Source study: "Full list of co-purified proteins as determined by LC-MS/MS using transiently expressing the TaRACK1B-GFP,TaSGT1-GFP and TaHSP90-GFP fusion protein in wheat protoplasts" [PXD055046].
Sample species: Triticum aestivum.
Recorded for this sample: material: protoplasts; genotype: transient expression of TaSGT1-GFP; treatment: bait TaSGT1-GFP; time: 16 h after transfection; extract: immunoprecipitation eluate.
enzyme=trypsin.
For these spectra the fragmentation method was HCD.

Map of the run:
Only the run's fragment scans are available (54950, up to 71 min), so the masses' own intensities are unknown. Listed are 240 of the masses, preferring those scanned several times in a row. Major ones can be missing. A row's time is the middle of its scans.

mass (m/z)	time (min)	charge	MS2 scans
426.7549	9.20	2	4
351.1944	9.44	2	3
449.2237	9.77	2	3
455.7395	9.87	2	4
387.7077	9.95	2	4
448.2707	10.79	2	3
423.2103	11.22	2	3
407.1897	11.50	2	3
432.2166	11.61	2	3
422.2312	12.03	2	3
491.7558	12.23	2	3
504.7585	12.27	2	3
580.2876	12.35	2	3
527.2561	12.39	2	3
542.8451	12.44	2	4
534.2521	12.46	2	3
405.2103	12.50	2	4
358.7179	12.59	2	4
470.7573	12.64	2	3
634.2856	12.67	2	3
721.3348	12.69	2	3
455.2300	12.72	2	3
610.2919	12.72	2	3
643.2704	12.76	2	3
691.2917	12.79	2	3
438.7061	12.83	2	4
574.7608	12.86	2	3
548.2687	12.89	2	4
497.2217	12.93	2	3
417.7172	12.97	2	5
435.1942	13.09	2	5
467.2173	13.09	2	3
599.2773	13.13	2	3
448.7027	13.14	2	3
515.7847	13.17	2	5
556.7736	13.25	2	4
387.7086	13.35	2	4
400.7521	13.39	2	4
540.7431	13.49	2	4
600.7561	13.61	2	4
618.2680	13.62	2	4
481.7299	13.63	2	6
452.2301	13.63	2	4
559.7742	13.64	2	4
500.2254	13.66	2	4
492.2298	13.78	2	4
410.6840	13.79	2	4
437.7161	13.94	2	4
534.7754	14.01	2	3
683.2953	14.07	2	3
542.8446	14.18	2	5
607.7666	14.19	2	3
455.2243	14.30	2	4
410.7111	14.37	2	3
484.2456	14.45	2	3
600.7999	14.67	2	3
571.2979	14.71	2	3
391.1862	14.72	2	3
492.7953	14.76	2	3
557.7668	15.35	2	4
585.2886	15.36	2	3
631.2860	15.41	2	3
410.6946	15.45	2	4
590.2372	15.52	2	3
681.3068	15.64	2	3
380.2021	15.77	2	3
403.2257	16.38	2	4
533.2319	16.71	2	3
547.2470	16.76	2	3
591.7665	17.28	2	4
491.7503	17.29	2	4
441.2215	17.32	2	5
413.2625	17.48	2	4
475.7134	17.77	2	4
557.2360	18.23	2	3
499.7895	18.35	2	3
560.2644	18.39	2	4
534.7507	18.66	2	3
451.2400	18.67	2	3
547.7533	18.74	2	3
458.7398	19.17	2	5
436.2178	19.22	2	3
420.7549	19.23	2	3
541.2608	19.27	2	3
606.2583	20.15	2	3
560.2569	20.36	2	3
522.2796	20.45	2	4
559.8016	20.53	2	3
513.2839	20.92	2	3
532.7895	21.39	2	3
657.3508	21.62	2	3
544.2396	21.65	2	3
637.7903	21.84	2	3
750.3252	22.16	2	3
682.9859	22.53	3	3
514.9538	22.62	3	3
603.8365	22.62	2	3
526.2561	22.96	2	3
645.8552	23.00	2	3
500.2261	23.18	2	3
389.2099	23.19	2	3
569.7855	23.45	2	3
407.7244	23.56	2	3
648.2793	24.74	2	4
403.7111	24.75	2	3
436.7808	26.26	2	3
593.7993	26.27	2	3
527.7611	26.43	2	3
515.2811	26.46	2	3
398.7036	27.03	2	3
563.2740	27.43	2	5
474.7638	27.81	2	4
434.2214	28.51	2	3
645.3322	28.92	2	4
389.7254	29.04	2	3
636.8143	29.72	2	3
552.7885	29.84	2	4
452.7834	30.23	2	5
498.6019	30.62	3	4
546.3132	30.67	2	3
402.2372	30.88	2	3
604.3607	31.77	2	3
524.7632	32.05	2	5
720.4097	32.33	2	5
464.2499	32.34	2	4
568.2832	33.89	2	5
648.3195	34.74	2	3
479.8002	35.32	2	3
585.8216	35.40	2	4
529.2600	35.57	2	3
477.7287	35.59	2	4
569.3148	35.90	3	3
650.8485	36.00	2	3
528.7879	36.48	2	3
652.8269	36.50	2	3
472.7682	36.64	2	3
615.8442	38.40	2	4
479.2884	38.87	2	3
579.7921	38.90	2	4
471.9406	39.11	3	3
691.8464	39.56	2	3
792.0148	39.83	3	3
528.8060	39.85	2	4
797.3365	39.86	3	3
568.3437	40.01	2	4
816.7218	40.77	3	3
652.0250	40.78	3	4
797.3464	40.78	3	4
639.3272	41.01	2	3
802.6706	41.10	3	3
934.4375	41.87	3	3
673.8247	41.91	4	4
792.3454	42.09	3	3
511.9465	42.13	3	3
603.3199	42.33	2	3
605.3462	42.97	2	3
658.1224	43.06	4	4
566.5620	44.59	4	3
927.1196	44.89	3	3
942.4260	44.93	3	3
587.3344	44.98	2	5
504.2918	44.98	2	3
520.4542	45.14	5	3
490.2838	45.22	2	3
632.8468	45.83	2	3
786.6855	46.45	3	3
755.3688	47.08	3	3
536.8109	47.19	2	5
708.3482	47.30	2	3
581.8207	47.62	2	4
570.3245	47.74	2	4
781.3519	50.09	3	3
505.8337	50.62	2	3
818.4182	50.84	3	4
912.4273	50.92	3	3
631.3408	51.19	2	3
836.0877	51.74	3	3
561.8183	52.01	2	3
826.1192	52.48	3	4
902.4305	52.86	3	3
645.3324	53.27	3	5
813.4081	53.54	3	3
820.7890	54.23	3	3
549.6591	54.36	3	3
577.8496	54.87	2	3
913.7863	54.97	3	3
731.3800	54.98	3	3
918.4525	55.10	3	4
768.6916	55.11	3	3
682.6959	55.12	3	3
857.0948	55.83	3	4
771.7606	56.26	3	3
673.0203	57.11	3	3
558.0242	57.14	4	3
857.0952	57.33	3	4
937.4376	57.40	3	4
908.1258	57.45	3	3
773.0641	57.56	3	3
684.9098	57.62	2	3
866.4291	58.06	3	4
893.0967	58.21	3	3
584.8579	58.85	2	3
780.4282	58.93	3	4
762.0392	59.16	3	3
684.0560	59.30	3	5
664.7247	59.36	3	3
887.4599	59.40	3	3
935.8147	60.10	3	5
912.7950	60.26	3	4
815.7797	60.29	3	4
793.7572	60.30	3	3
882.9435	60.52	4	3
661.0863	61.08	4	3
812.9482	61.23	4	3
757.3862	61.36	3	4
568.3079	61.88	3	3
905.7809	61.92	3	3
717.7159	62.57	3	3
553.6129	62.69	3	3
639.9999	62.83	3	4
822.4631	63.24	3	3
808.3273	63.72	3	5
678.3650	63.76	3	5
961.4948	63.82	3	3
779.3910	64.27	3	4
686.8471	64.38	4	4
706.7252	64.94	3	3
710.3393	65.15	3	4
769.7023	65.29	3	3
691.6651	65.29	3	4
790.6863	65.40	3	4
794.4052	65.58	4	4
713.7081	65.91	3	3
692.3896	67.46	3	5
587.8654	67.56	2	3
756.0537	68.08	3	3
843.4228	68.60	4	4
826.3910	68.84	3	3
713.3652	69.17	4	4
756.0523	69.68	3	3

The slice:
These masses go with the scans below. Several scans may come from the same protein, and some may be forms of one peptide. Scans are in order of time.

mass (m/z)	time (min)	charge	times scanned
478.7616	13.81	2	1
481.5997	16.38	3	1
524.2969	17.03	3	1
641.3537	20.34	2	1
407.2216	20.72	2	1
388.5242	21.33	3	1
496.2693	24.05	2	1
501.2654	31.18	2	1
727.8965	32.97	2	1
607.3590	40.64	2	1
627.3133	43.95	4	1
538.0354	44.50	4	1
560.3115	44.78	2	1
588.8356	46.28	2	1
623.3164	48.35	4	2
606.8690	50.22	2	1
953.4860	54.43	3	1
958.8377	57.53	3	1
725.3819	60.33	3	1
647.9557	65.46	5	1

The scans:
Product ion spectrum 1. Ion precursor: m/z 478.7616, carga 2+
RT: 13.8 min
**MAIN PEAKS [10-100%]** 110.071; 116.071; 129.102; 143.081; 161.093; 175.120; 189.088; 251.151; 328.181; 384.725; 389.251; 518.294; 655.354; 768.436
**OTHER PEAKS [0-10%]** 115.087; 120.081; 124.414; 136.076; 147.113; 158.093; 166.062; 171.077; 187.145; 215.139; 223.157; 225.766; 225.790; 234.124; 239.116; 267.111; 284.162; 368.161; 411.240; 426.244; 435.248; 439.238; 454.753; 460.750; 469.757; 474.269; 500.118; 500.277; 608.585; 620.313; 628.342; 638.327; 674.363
Match: STLHETIR, 0.95
Protein: Uncharacterized protein (LOC123090852, A0A3B6IMT6)
Fragment assignments:
- imm H, 110.071
- y1-NH3, 158.093
- a2, 161.093
- b2-H2O, 171.077
- y1, 175.120
- internal TL-CO, 187.145
- b2, 189.088
- internal TL, 215.139
- internal LH-CO, 223.157
- internal HE-CO, 239.116
- internal LH, 251.151
- internal HE, 267.111
- b3-H2O, 284.162
- y5^2, 328.181
- y6^2, 384.725
- y3, 389.251
- y7-H2O^2, 426.244
- y7^2, 435.248
- b4, 439.238
- p-H2O^2, 469.757
- y4-H2O, 500.277
- y4, 518.294
- y5-NH3, 638.327
- y5, 655.354
- y6, 768.436

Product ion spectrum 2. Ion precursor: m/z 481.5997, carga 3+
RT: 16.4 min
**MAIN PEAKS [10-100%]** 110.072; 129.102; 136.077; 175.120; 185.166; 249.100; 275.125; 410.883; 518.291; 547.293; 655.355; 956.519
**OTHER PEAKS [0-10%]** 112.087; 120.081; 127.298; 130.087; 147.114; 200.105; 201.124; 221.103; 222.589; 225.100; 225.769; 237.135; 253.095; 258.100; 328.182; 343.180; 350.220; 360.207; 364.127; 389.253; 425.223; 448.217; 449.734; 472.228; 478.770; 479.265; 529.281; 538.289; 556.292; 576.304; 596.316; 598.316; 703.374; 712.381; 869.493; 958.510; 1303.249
Against scan 1, the neutral mass is about 486.27 Da heavier. Shared peaks include that scan's y1, y3, y4, y5 and y5^2.
Match: LVHHSTLHETIR, 0.99
Protein: Uncharacterized protein (LOC123090852, A0A3B6IMT6)
Fragment assignments:
- imm H, 110.072
- imm R-NH3, 112.087
- y1, 175.120
- a2, 185.166
- internal HS, 225.100
- internal VH, 237.135
- internal HH, 275.125
- y5^2, 328.182
- b3, 350.220
- y3, 389.253
- y10^3, 410.883
- y4, 518.291
- y9-H2O^2, 538.289
- y9^2, 547.293
- y5, 655.355
- y7, 869.493
- y8, 956.519

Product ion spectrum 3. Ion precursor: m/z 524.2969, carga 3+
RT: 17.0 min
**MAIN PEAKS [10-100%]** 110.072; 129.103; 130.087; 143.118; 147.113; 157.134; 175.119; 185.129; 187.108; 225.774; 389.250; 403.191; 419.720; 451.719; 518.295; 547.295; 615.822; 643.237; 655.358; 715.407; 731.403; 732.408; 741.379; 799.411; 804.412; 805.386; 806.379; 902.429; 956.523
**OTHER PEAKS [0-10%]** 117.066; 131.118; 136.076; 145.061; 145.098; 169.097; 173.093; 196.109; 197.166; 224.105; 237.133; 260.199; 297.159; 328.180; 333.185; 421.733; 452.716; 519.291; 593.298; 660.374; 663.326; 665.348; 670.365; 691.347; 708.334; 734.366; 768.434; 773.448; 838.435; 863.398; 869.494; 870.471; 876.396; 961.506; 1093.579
Against scan 2, the neutral mass is about 128.09 Da heavier. Shared peaks include scan 2's y1, y3, y4, y5, y5^2, y7, y8 and y9^2.
Match: KLVHHSTLHETIR, 0.99
Protein: Uncharacterized protein (LOC123090852, A0A3B6IMT6)
Fragment assignments:
- imm H, 110.072
- y1, 175.119
- y5^2, 328.180
- y3, 389.250
- y4, 518.295
- y9^2, 547.295
- y10^2, 615.822
- y5, 655.358
- y11^2, 665.348
- y6, 768.434
- y7, 869.494
- y8, 956.523
- y9, 1093.579

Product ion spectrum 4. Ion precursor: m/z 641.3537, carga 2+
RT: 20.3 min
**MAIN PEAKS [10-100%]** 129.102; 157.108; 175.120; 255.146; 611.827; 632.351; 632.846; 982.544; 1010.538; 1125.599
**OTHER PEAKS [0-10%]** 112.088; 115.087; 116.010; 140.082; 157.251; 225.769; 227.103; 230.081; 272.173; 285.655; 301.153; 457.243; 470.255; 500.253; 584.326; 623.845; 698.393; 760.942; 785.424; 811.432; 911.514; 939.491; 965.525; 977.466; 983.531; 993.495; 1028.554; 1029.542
Match: RPGSVSLNQAPR, 0.99
Protein: a variant or close relative of Uncharacterized protein (LOC123090852, A0A3B6IMT6)
Fragment assignments:
- imm R-NH3, 112.088
- y1-H2O, 157.108
- y1, 175.120
- y2-NH3, 255.146
- y2, 272.173
- b9^2, 470.255
- b6, 584.326
- p-H2O^2, 632.351
- p-NH3^2, 632.846
- y6, 698.393
- y7, 785.424
- b8, 811.432
- b9, 939.491
- a10, 982.544
- b10-NH3, 993.495
- b10, 1010.538
- y10, 1028.554
- y11, 1125.599

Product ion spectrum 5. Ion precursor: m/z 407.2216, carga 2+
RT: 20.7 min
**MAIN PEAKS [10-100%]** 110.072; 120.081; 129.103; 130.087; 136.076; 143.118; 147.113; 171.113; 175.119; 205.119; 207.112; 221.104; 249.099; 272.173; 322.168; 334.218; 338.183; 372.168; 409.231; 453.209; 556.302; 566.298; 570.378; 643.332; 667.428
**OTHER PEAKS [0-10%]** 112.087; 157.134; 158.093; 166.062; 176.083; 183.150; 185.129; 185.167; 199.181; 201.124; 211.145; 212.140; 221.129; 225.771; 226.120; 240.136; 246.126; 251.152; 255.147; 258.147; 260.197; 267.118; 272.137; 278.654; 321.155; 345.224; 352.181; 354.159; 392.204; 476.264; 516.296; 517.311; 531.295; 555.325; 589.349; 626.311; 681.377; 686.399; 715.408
Match: GLSFHPR, 0.65 / something unlisted, 0.35
Protein: Uncharacterized protein (LOC123090852, A0A3B6IMT6), if the peptide is right
Fragment assignments:
- imm H, 110.072
- imm R-NH3, 112.087
- imm F, 120.081
- a2, 143.118
- y1-NH3, 158.093
- b2, 171.113
- y1, 175.119
- internal LS, 201.124
- b3-H2O, 240.136
- y2-NH3, 255.147
- b3, 258.147
- y2, 272.173
- y4^2, 278.654
- y5^2, 322.168
- internal SFH-H2O, 354.159
- internal SFH, 372.168
- y3-NH3, 392.204
- y3, 409.231
- y4, 556.302
- y5-NH3, 626.311
- y5, 643.332

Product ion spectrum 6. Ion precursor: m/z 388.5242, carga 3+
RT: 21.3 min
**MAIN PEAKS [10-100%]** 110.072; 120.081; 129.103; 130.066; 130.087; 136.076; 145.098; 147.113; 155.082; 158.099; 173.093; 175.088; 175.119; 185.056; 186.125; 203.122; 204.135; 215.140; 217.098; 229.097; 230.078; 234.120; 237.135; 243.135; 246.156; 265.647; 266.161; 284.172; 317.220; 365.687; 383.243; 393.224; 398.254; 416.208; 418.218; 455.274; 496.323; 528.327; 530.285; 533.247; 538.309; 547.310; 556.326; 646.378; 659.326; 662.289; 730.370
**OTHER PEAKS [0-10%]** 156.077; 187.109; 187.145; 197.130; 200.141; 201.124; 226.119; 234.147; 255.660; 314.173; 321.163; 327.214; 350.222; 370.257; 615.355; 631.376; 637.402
Match: NFATAEHFAR, 0.99
Protein: Uncharacterized protein (LOC123090852, A0A3B6IMT6)
Fragment assignments:
- imm H, 110.072
- imm F, 120.081
- y1, 175.119
- y2, 246.156
- y4^2, 265.647
- y5-H2O^2, 321.163
- y6^2, 365.687
- y3, 393.224
- y7^2, 416.208
- y4, 530.285
- y5, 659.326
- y6, 730.370
Likely interfering peptide: RGLAGTILVHK, charge 3, m/z 388.91; its peaks: y1 147.113, y2 284.172, b3 327.214, y3 383.243, b4 398.254, b5 455.274, y4 496.323

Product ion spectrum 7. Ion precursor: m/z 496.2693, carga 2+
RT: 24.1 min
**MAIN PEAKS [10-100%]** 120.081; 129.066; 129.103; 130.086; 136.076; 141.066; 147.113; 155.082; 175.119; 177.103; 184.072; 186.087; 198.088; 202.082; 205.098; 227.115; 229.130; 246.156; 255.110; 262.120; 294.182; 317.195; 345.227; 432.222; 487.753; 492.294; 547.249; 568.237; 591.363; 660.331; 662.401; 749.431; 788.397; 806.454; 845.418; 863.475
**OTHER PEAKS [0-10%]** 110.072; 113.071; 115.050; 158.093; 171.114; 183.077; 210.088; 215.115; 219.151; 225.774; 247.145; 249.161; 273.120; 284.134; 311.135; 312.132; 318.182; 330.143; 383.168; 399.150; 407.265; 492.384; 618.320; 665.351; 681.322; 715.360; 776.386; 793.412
Match: GAGGSAVFVAR, 0.99
Protein: Uncharacterized protein (LOC123090852, A0A3B6IMT6)
Fragment assignments:
- internal GG, 115.050
- imm F, 120.081
- b2, 129.066
- a3, 158.093
- internal AV, 171.114
- y1, 175.119
- internal GGS-H2O, 184.072
- b3, 186.087
- internal GGS, 202.082
- internal VF-CO, 219.151
- y2-NH3, 229.130
- y2, 246.156
- internal VF, 247.145
- internal AGGS, 273.120
- b5-H2O, 312.132
- internal AVF, 318.182
- b5, 330.143
- y3, 345.227
- b6-H2O, 383.168
- p-NH3^2, 487.753
- y4, 492.294
- y5, 591.363
- y6, 662.401
- y7, 749.431
- y8, 806.454
- y9, 863.475

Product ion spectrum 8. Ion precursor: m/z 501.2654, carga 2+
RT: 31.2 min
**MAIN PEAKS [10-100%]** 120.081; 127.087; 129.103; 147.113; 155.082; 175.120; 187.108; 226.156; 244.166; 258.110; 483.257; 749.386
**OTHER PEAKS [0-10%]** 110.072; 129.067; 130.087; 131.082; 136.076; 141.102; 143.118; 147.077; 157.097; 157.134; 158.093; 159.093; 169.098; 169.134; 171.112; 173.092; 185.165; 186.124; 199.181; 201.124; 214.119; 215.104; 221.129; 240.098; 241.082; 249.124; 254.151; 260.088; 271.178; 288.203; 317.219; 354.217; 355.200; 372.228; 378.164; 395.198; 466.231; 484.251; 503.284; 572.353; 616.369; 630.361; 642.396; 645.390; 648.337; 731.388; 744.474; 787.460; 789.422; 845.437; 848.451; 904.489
Match: GVNDLADAVK, 0.99
Protein: Uncharacterized protein (CFC21_008508, A0A9R1DH34)
Fragment assignments:
- a2, 129.103
- y1-NH3, 130.087
- y1, 147.113
- b2, 157.097
- y3, 317.219
- y5, 503.284
- y6, 616.369
- y8, 845.437

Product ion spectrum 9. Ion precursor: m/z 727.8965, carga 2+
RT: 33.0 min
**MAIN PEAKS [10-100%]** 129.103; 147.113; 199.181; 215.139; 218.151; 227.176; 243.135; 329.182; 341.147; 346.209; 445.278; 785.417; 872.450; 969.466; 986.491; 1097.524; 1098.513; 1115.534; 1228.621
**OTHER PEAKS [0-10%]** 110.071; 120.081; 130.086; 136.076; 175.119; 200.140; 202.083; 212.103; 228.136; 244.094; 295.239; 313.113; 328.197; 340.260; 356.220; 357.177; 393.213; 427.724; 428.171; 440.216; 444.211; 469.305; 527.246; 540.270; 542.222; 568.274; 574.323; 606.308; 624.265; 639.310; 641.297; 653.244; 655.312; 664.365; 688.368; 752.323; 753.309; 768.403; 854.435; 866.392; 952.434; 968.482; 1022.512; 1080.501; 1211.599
Match: LLLENSPNEVQAK, 0.99
Protein: Uncharacterized protein (LOC123090852, A0A3B6IMT6)
Fragment assignments:
- y1-H2O, 129.103
- y1-NH3, 130.086
- y1, 147.113
- a2, 199.181
- y2-H2O, 200.140
- internal NS, 202.083
- internal PN, 212.103
- internal LE-CO, 215.139
- y2, 218.151
- b2, 227.176
- internal VQ, 228.136
- internal LE, 243.135
- internal EN, 244.094
- y3-H2O, 328.197
- y3-NH3, 329.182
- b3, 340.260
- internal PNE, 341.147
- y3, 346.209
- internal LLE, 356.220
- internal LEN, 357.177
- y7^2, 393.213
- y8-H2O^2, 427.724
- internal PNEV, 440.216
- internal LENS, 444.211
- y4, 445.278
- b4, 469.305
- internal PNEVQ, 568.274
- y5, 574.323
- internal PNEVQA, 639.310
- y6, 688.368
- y7, 785.417
- y8-H2O, 854.435
- y8, 872.450
- y9-H2O, 968.482
- y9-NH3, 969.466
- y9, 986.491
- y10-H2O, 1097.524
- y10-NH3, 1098.513
- y10, 1115.534
- y11-NH3, 1211.599
- y11, 1228.621

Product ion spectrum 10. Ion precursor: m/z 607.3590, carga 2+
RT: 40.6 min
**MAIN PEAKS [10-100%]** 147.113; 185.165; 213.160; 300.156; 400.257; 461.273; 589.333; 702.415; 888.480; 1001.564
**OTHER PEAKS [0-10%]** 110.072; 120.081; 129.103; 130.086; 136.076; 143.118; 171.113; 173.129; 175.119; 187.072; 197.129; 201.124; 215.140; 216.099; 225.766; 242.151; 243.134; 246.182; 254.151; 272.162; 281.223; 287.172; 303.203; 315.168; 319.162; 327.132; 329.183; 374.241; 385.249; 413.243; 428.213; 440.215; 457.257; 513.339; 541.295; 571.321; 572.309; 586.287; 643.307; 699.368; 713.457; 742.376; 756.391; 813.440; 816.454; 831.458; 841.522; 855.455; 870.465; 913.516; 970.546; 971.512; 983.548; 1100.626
Match: LVLGELQSAGVK, 0.99
Protein: Uncharacterized protein (LOC123090852, A0A3B6IMT6)
Fragment assignments:
- y1-H2O, 129.103
- y1-NH3, 130.086
- internal LG-CO, 143.118
- y1, 147.113
- internal LG, 171.113
- a2, 185.165
- internal GE, 187.072
- b2, 213.160
- internal EL-CO, 215.140
- internal QS, 216.099
- internal LQ, 242.151
- internal EL, 243.134
- y2, 246.182
- internal LGE, 300.156
- y3, 303.203
- internal SAGV, 315.168
- internal LQS, 329.183
- y4, 374.241
- internal LGEL, 413.243
- internal GELQ, 428.213
- y5, 461.273
- y6-H2O, 571.321
- y6-NH3, 572.309
- y6, 589.333
- y7, 702.415
- y8, 831.458
- y9-H2O, 870.465
- y9, 888.480
- y10-H2O, 983.548
- y10, 1001.564
- y11, 1100.626

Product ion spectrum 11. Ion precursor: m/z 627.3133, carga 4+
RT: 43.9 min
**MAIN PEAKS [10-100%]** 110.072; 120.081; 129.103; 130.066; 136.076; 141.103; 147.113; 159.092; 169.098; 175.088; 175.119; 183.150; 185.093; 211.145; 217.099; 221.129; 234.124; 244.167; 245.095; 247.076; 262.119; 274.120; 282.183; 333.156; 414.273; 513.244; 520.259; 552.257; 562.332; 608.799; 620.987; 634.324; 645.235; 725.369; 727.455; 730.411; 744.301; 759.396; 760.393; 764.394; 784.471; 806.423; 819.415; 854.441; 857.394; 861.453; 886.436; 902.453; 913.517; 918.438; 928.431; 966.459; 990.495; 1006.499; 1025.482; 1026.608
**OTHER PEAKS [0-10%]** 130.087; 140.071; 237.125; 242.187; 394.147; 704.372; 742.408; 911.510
Match: NFAPLKPM(+15.99)FLDLHM(+15.99)GSHSYLR, 0.90
Protein: Uncharacterized protein (LOC123090852, A0A3B6IMT6)
Fragment assignments:
- imm H, 110.072
- imm F, 120.081
- imm Y, 136.076
- y1, 175.119
- a2, 234.124
- b2-NH3, 245.095
- b2, 262.119
- internal APL, 282.183
- b3, 333.156
- y9-CH4SO^2, 520.259
- y9^2, 552.257
- y10^2, 608.799
- y18^3, 725.369
- y7, 819.415
- y15-CH4SO^2, 886.436
- y8-CH4SO, 902.453
- y15^2, 918.438

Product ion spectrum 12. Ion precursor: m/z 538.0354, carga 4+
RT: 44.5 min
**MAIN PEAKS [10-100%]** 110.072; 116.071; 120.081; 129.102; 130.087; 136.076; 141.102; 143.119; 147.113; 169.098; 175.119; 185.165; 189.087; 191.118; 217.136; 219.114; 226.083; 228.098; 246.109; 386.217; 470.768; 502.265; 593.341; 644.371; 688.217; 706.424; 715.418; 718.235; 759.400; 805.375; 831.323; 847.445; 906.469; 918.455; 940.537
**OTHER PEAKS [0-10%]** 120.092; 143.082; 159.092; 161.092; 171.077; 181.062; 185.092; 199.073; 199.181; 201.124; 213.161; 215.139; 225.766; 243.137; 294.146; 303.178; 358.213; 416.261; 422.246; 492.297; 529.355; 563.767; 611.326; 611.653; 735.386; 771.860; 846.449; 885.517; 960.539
Match: FAVPLDHSSPSAPHITVFAR, 0.90
Protein: AB hydrolase-1 domain-containing protein (CFC21_101211, A0A9R1M2P2)
Fragment assignments:
- imm H, 110.072
- imm F, 120.081
- y1, 175.119
- a2, 191.118
- b2, 219.114
- y7^2, 422.246
- y8^2, 470.768
- y4, 492.297
- y5, 593.341
- y17^3, 611.326
- y6, 706.424
- y8, 940.537
Likely interfering peptide: APFDDLIQR, charge 2, m/z 537.78; its peaks: b2 169.098, y2 303.178, y3 416.261, y5 644.371, y6 759.400, y7 906.469

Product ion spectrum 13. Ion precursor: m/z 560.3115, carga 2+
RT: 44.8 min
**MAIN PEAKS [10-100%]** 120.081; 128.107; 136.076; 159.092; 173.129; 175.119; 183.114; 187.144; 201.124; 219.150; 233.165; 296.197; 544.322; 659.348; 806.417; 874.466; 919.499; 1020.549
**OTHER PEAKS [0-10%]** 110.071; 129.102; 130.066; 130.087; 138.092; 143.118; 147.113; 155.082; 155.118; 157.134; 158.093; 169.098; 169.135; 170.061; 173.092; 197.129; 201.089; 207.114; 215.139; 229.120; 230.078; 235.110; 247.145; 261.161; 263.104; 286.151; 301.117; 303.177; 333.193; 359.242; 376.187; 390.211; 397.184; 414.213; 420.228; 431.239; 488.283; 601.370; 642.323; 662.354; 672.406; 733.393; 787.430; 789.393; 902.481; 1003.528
Match: VTIFDLQQR, 0.99
Protein: Uncharacterized protein (LOC123090852, A0A3B6IMT6)
Fragment assignments:
- imm F, 120.081
- y1-NH3, 158.093
- a2, 173.129
- y1, 175.119
- b2-H2O, 183.114
- internal TI-CO, 187.144
- internal TI-H2O, 197.129
- b2, 201.124
- internal TI, 215.139
- internal DL, 229.120
- internal IF-CO, 233.165
- internal FD-CO, 235.110
- internal IF, 261.161
- internal FD, 263.104
- y2-NH3, 286.151
- b3-H2O, 296.197
- y2, 303.177
- internal IFD, 376.187
- y3-NH3, 414.213
- y3, 431.239
- y4, 544.322
- y5-NH3, 642.323
- y5, 659.348
- y6-NH3, 789.393
- y6, 806.417
- y7-NH3, 902.481
- y7, 919.499
- y8-NH3, 1003.528
- y8, 1020.549

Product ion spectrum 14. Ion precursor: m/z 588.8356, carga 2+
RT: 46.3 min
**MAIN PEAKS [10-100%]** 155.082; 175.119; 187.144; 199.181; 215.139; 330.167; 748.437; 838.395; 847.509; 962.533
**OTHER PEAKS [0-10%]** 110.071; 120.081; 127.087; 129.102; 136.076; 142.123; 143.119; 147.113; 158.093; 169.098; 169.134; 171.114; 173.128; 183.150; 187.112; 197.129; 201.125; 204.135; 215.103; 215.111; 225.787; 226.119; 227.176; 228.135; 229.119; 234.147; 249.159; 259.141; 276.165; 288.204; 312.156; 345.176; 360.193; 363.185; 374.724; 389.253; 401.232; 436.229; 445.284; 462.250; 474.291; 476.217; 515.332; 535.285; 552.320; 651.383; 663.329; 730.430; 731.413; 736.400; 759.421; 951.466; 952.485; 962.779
Match: TLDVPVYITR, 0.99
Protein: Uncharacterized protein (LOC123090852, A0A3B6IMT6)
Fragment assignments:
- imm Y, 136.076
- y1-NH3, 158.093
- y1, 175.119
- a2, 187.144
- b2-H2O, 197.129
- internal LD-CO, 201.125
- internal DV, 215.103
- b2, 215.139
- internal LD, 229.119
- y2-NH3, 259.141
- y2, 276.165
- b3-H2O, 312.156
- b3, 330.167
- internal PVY, 360.193
- y6^2, 374.724
- y3, 389.253
- y4-NH3, 535.285
- y4, 552.320
- y5, 651.383
- y6-H2O, 730.430
- y6-NH3, 731.413
- y6, 748.437
- y7, 847.509
- y8, 962.533

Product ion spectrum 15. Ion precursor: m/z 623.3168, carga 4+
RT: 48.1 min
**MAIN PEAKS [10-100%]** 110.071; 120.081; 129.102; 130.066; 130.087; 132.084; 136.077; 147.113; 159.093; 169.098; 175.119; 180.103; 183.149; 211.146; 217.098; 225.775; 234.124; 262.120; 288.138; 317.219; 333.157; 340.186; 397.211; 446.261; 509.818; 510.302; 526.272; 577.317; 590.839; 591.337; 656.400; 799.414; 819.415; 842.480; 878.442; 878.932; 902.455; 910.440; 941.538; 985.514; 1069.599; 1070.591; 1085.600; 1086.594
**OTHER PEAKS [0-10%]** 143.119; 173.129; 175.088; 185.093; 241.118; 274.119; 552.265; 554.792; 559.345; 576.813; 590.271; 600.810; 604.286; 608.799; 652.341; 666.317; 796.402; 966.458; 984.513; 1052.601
Relative to scan 11, this peptide measures about 15.99 Da lighter. Shared peaks include that scan's b2, b3, y1, y7, y9^2 and y10^2. Shifted by that mass, divided by the ion's charge: that scan's y15^2 to 910.440.
Match: NFAPLKPMFLDLHM(+15.99)GSHSYLR, 0.99
Protein: Uncharacterized protein (LOC123090852, A0A3B6IMT6)
Fragment assignments:
- imm H, 110.071
- imm F, 120.081
- imm Y, 136.077
- y1, 175.119
- a2, 234.124
- b2, 262.120
- b3, 333.157
- b5-NH3, 526.272
- y9^2, 552.265
- internal PMFLD, 604.286
- y10^2, 608.799
- y11^2, 666.317
- y13^2, 796.402
- y7, 819.415
- y15-CH4SO^2, 878.442
- y8-CH4SO, 902.455
- y15^2, 910.440
- y8, 966.458

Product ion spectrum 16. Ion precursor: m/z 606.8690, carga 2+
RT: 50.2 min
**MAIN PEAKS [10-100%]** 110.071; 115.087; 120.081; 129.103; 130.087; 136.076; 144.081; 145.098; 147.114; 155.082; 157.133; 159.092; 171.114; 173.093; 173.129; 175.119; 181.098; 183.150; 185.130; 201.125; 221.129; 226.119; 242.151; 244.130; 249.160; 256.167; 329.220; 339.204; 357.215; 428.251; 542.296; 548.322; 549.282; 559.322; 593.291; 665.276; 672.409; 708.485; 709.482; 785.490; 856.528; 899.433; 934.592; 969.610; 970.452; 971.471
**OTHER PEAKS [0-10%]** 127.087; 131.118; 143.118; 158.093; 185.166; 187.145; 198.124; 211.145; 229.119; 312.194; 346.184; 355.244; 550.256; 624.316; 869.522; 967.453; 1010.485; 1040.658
Match: ATALALLPSVTR, 0.99
Protein: Importin N-terminal domain-containing protein (CFC21_040788, A0A9R1JTD0)
Fragment assignments:
- a2, 145.098
- b2-H2O, 155.082
- internal AL-CO, 157.133
- y1-NH3, 158.093
- b2, 173.093
- internal VT-CO, 173.129
- y1, 175.119
- internal LP-CO, 183.150
- internal AL, 185.130
- internal VT, 201.125
- internal LP, 211.145
- b3-H2O, 226.119
- b3, 244.130
- internal ALA, 256.167
- a4, 329.220
- b4-H2O, 339.204
- b4, 357.215
- b5, 428.251
- y5-NH3, 542.296
- y5, 559.322
- y6, 672.409
- y7, 785.490
- y8, 856.528
- y9, 969.610
- y10, 1040.658

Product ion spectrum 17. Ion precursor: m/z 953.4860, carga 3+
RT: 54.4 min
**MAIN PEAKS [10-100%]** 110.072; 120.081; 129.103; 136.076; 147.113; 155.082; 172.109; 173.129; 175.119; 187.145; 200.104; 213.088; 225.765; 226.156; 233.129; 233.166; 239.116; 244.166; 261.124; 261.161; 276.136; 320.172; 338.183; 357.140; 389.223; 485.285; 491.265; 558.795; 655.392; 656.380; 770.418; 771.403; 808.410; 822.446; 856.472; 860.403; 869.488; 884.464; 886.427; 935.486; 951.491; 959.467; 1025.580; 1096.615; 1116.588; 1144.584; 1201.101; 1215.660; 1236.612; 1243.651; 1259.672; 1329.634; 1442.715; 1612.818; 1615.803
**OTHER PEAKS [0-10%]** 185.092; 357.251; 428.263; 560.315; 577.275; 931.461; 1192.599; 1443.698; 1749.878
Match: YQERPPLPYVPGSDYAGVVDAVGPGVR, 0.99
Protein: a variant or close relative of Enoyl reductase (ER) domain-containing protein (CFC21_093074, A0A9R1LK44)
Fragment assignments:
- imm Y, 136.076
- y1, 175.119
- internal PGSD, 357.140
- y4, 428.263
- y5, 485.285
- b8^2, 491.265
- b4, 577.275
- y7, 655.392
- y8, 770.418
- y17^2, 808.410
- a7, 856.472
- y9, 869.488
- b7, 884.464
- y11, 1025.580
- y12, 1096.615
- a9, 1116.588
- b9, 1144.584
- a10, 1215.660
- b10, 1243.651
- y13, 1259.672
- y17, 1615.803

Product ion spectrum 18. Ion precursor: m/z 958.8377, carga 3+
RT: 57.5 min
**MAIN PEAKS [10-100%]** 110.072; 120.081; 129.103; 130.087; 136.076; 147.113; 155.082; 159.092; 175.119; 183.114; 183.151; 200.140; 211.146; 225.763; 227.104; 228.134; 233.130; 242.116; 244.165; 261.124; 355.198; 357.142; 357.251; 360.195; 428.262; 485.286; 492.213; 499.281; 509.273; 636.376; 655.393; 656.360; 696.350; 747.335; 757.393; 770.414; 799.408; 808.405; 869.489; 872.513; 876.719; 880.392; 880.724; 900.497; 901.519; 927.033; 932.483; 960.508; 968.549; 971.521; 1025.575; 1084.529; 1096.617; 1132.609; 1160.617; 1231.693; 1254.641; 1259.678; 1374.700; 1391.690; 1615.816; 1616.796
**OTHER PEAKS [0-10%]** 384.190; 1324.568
Match: YQERPLLPYVPGSDYAGVVDAVGPGVR, 0.90
Protein: Enoyl reductase (ER) domain-containing protein (CFC21_093074, A0A9R1LK44)
Fragment assignments:
- imm Y, 136.076
- y1, 175.119
- internal AGV, 228.134
- internal PGS, 242.116
- internal PGSD, 357.142
- internal PYV, 360.195
- y4, 428.262
- y5, 485.286
- b8^2, 499.281
- y7, 655.393
- y8, 770.414
- b14-H2O^2, 799.408
- b14^2, 808.405
- y9, 869.489
- b7, 900.497
- y10, 968.549
- y11, 1025.575
- y12, 1096.617
- b9, 1160.617
- a10, 1231.693
- b10, 1259.678
- y14, 1374.700
- b14, 1615.816

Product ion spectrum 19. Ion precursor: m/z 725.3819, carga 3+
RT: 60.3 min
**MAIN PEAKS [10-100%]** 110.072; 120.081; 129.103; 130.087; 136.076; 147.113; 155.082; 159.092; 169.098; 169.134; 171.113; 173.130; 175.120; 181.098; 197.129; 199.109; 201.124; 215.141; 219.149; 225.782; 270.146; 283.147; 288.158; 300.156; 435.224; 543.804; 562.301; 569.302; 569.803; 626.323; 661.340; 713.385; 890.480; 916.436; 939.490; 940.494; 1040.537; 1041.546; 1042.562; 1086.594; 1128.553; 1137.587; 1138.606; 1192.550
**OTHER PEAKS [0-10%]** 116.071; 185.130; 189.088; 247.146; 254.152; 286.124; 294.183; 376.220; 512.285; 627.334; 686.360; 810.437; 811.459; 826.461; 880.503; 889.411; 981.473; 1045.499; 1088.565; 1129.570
Match: STVFVAPTPGMPVSQIWTQK, 0.90
Protein: Uncharacterized protein (LOC123090852, A0A3B6IMT6)
Fragment assignments:
- imm F, 120.081
- y1-H2O, 129.103
- y1-NH3, 130.087
- y1, 147.113
- imm W, 159.092
- b2, 189.088
- b3-H2O, 270.146
- internal PGM, 286.124
- b3, 288.158
- y3, 376.220
- b4, 435.224
- y9^2, 543.804
- y4, 562.301
- y12^2, 686.360
- y7, 890.480
- b10-H2O, 939.490
- y9, 1086.594

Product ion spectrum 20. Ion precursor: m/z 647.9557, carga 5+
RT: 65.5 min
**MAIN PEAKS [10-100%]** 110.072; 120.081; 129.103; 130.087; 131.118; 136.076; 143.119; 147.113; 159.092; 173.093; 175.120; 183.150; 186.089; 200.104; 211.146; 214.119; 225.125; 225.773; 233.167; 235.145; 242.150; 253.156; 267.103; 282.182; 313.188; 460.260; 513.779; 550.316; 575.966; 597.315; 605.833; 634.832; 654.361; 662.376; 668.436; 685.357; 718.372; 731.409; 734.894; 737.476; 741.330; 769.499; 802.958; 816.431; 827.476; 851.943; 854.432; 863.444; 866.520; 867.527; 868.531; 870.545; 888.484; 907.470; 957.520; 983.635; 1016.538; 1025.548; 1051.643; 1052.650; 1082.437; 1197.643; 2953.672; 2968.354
Match: KRAEILENAGQLPLAYVTAATHGLTEIAER, 0.90
Protein: Uncharacterized protein (LOC123090852, A0A3B6IMT6)
Fragment assignments:
- imm H, 110.072
- imm Y, 136.076
- y1, 175.120
- internal PLA, 282.182
- b11-NH3^2, 597.315
- b11^2, 605.833
- y12^2, 634.832
- b12^2, 662.376
- y13^2, 685.357
- y6, 718.372
- y14^2, 734.894
- b15^2, 802.958
- y15^2, 816.431
- y16^2, 851.943
- y8, 888.484
- y9, 1025.548
- y11, 1197.643

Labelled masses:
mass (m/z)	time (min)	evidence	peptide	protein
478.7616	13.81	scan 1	STLHETIR	Uncharacterized protein (A0A3B6IMT6)
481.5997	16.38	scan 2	LVHHSTLHETIR	Uncharacterized protein (A0A3B6IMT6)
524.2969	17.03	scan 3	KLVHHSTLHETIR	Uncharacterized protein (A0A3B6IMT6)
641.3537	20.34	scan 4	RPGSVSLNQAPR	a variant or close relative of Uncharacterized protein (A0A3B6IMT6)
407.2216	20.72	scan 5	GLSFHPR (uncertain)	Uncharacterized protein (A0A3B6IMT6), if the peptide is right
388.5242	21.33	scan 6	NFATAEHFAR	Uncharacterized protein (A0A3B6IMT6)
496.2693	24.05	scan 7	GAGGSAVFVAR	Uncharacterized protein (A0A3B6IMT6)
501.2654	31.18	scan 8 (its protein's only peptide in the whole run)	GVNDLADAVK	Uncharacterized protein (A0A9R1DH34) (rests on one peptide)
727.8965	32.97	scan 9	LLLENSPNEVQAK	Uncharacterized protein (A0A3B6IMT6)
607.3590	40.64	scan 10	LVLGELQSAGVK	Uncharacterized protein (A0A3B6IMT6)
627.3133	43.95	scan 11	NFAPLKPM(+15.99)FLDLHM(+15.99)GSHSYLR	Uncharacterized protein (A0A3B6IMT6)
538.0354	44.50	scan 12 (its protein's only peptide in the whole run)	FAVPLDHSSPSAPHITVFAR	AB hydrolase-1 domain-containing protein (A0A9R1M2P2) (rests on one peptide)
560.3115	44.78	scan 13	VTIFDLQQR	Uncharacterized protein (A0A3B6IMT6)
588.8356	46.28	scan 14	TLDVPVYITR	Uncharacterized protein (A0A3B6IMT6)
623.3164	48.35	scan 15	NFAPLKPMFLDLHM(+15.99)GSHSYLR	Uncharacterized protein (A0A3B6IMT6)
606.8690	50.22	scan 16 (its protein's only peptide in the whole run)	ATALALLPSVTR	Importin N-terminal domain-containing protein (A0A9R1JTD0) (rests on one peptide)
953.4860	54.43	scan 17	YQERPPLPYVPGSDYAGVVDAVGPGVR	a variant or close relative of Enoyl reductase (ER) domain-containing protein (A0A9R1LK44)
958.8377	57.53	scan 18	YQERPLLPYVPGSDYAGVVDAVGPGVR	Enoyl reductase (ER) domain-containing protein (A0A9R1LK44)
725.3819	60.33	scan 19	STVFVAPTPGMPVSQIWTQK	Uncharacterized protein (A0A3B6IMT6)
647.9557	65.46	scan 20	KRAEILENAGQLPLAYVTAATHGLTEIAER	Uncharacterized protein (A0A3B6IMT6)

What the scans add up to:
- Scans 1, 2, 3, 4, 6, 7, 9, 10, 11, 13, 14, 15, 19 and 20: 13 peptides of Uncharacterized protein (LOC123090852, A0A3B6IMT6) or of its close relatives. Scan 5 may belong here too.
- Scans 17 and 18: 2 peptides of Enoyl reductase (ER) domain-containing protein (CFC21_093074, A0A9R1LK44) or of its close relatives.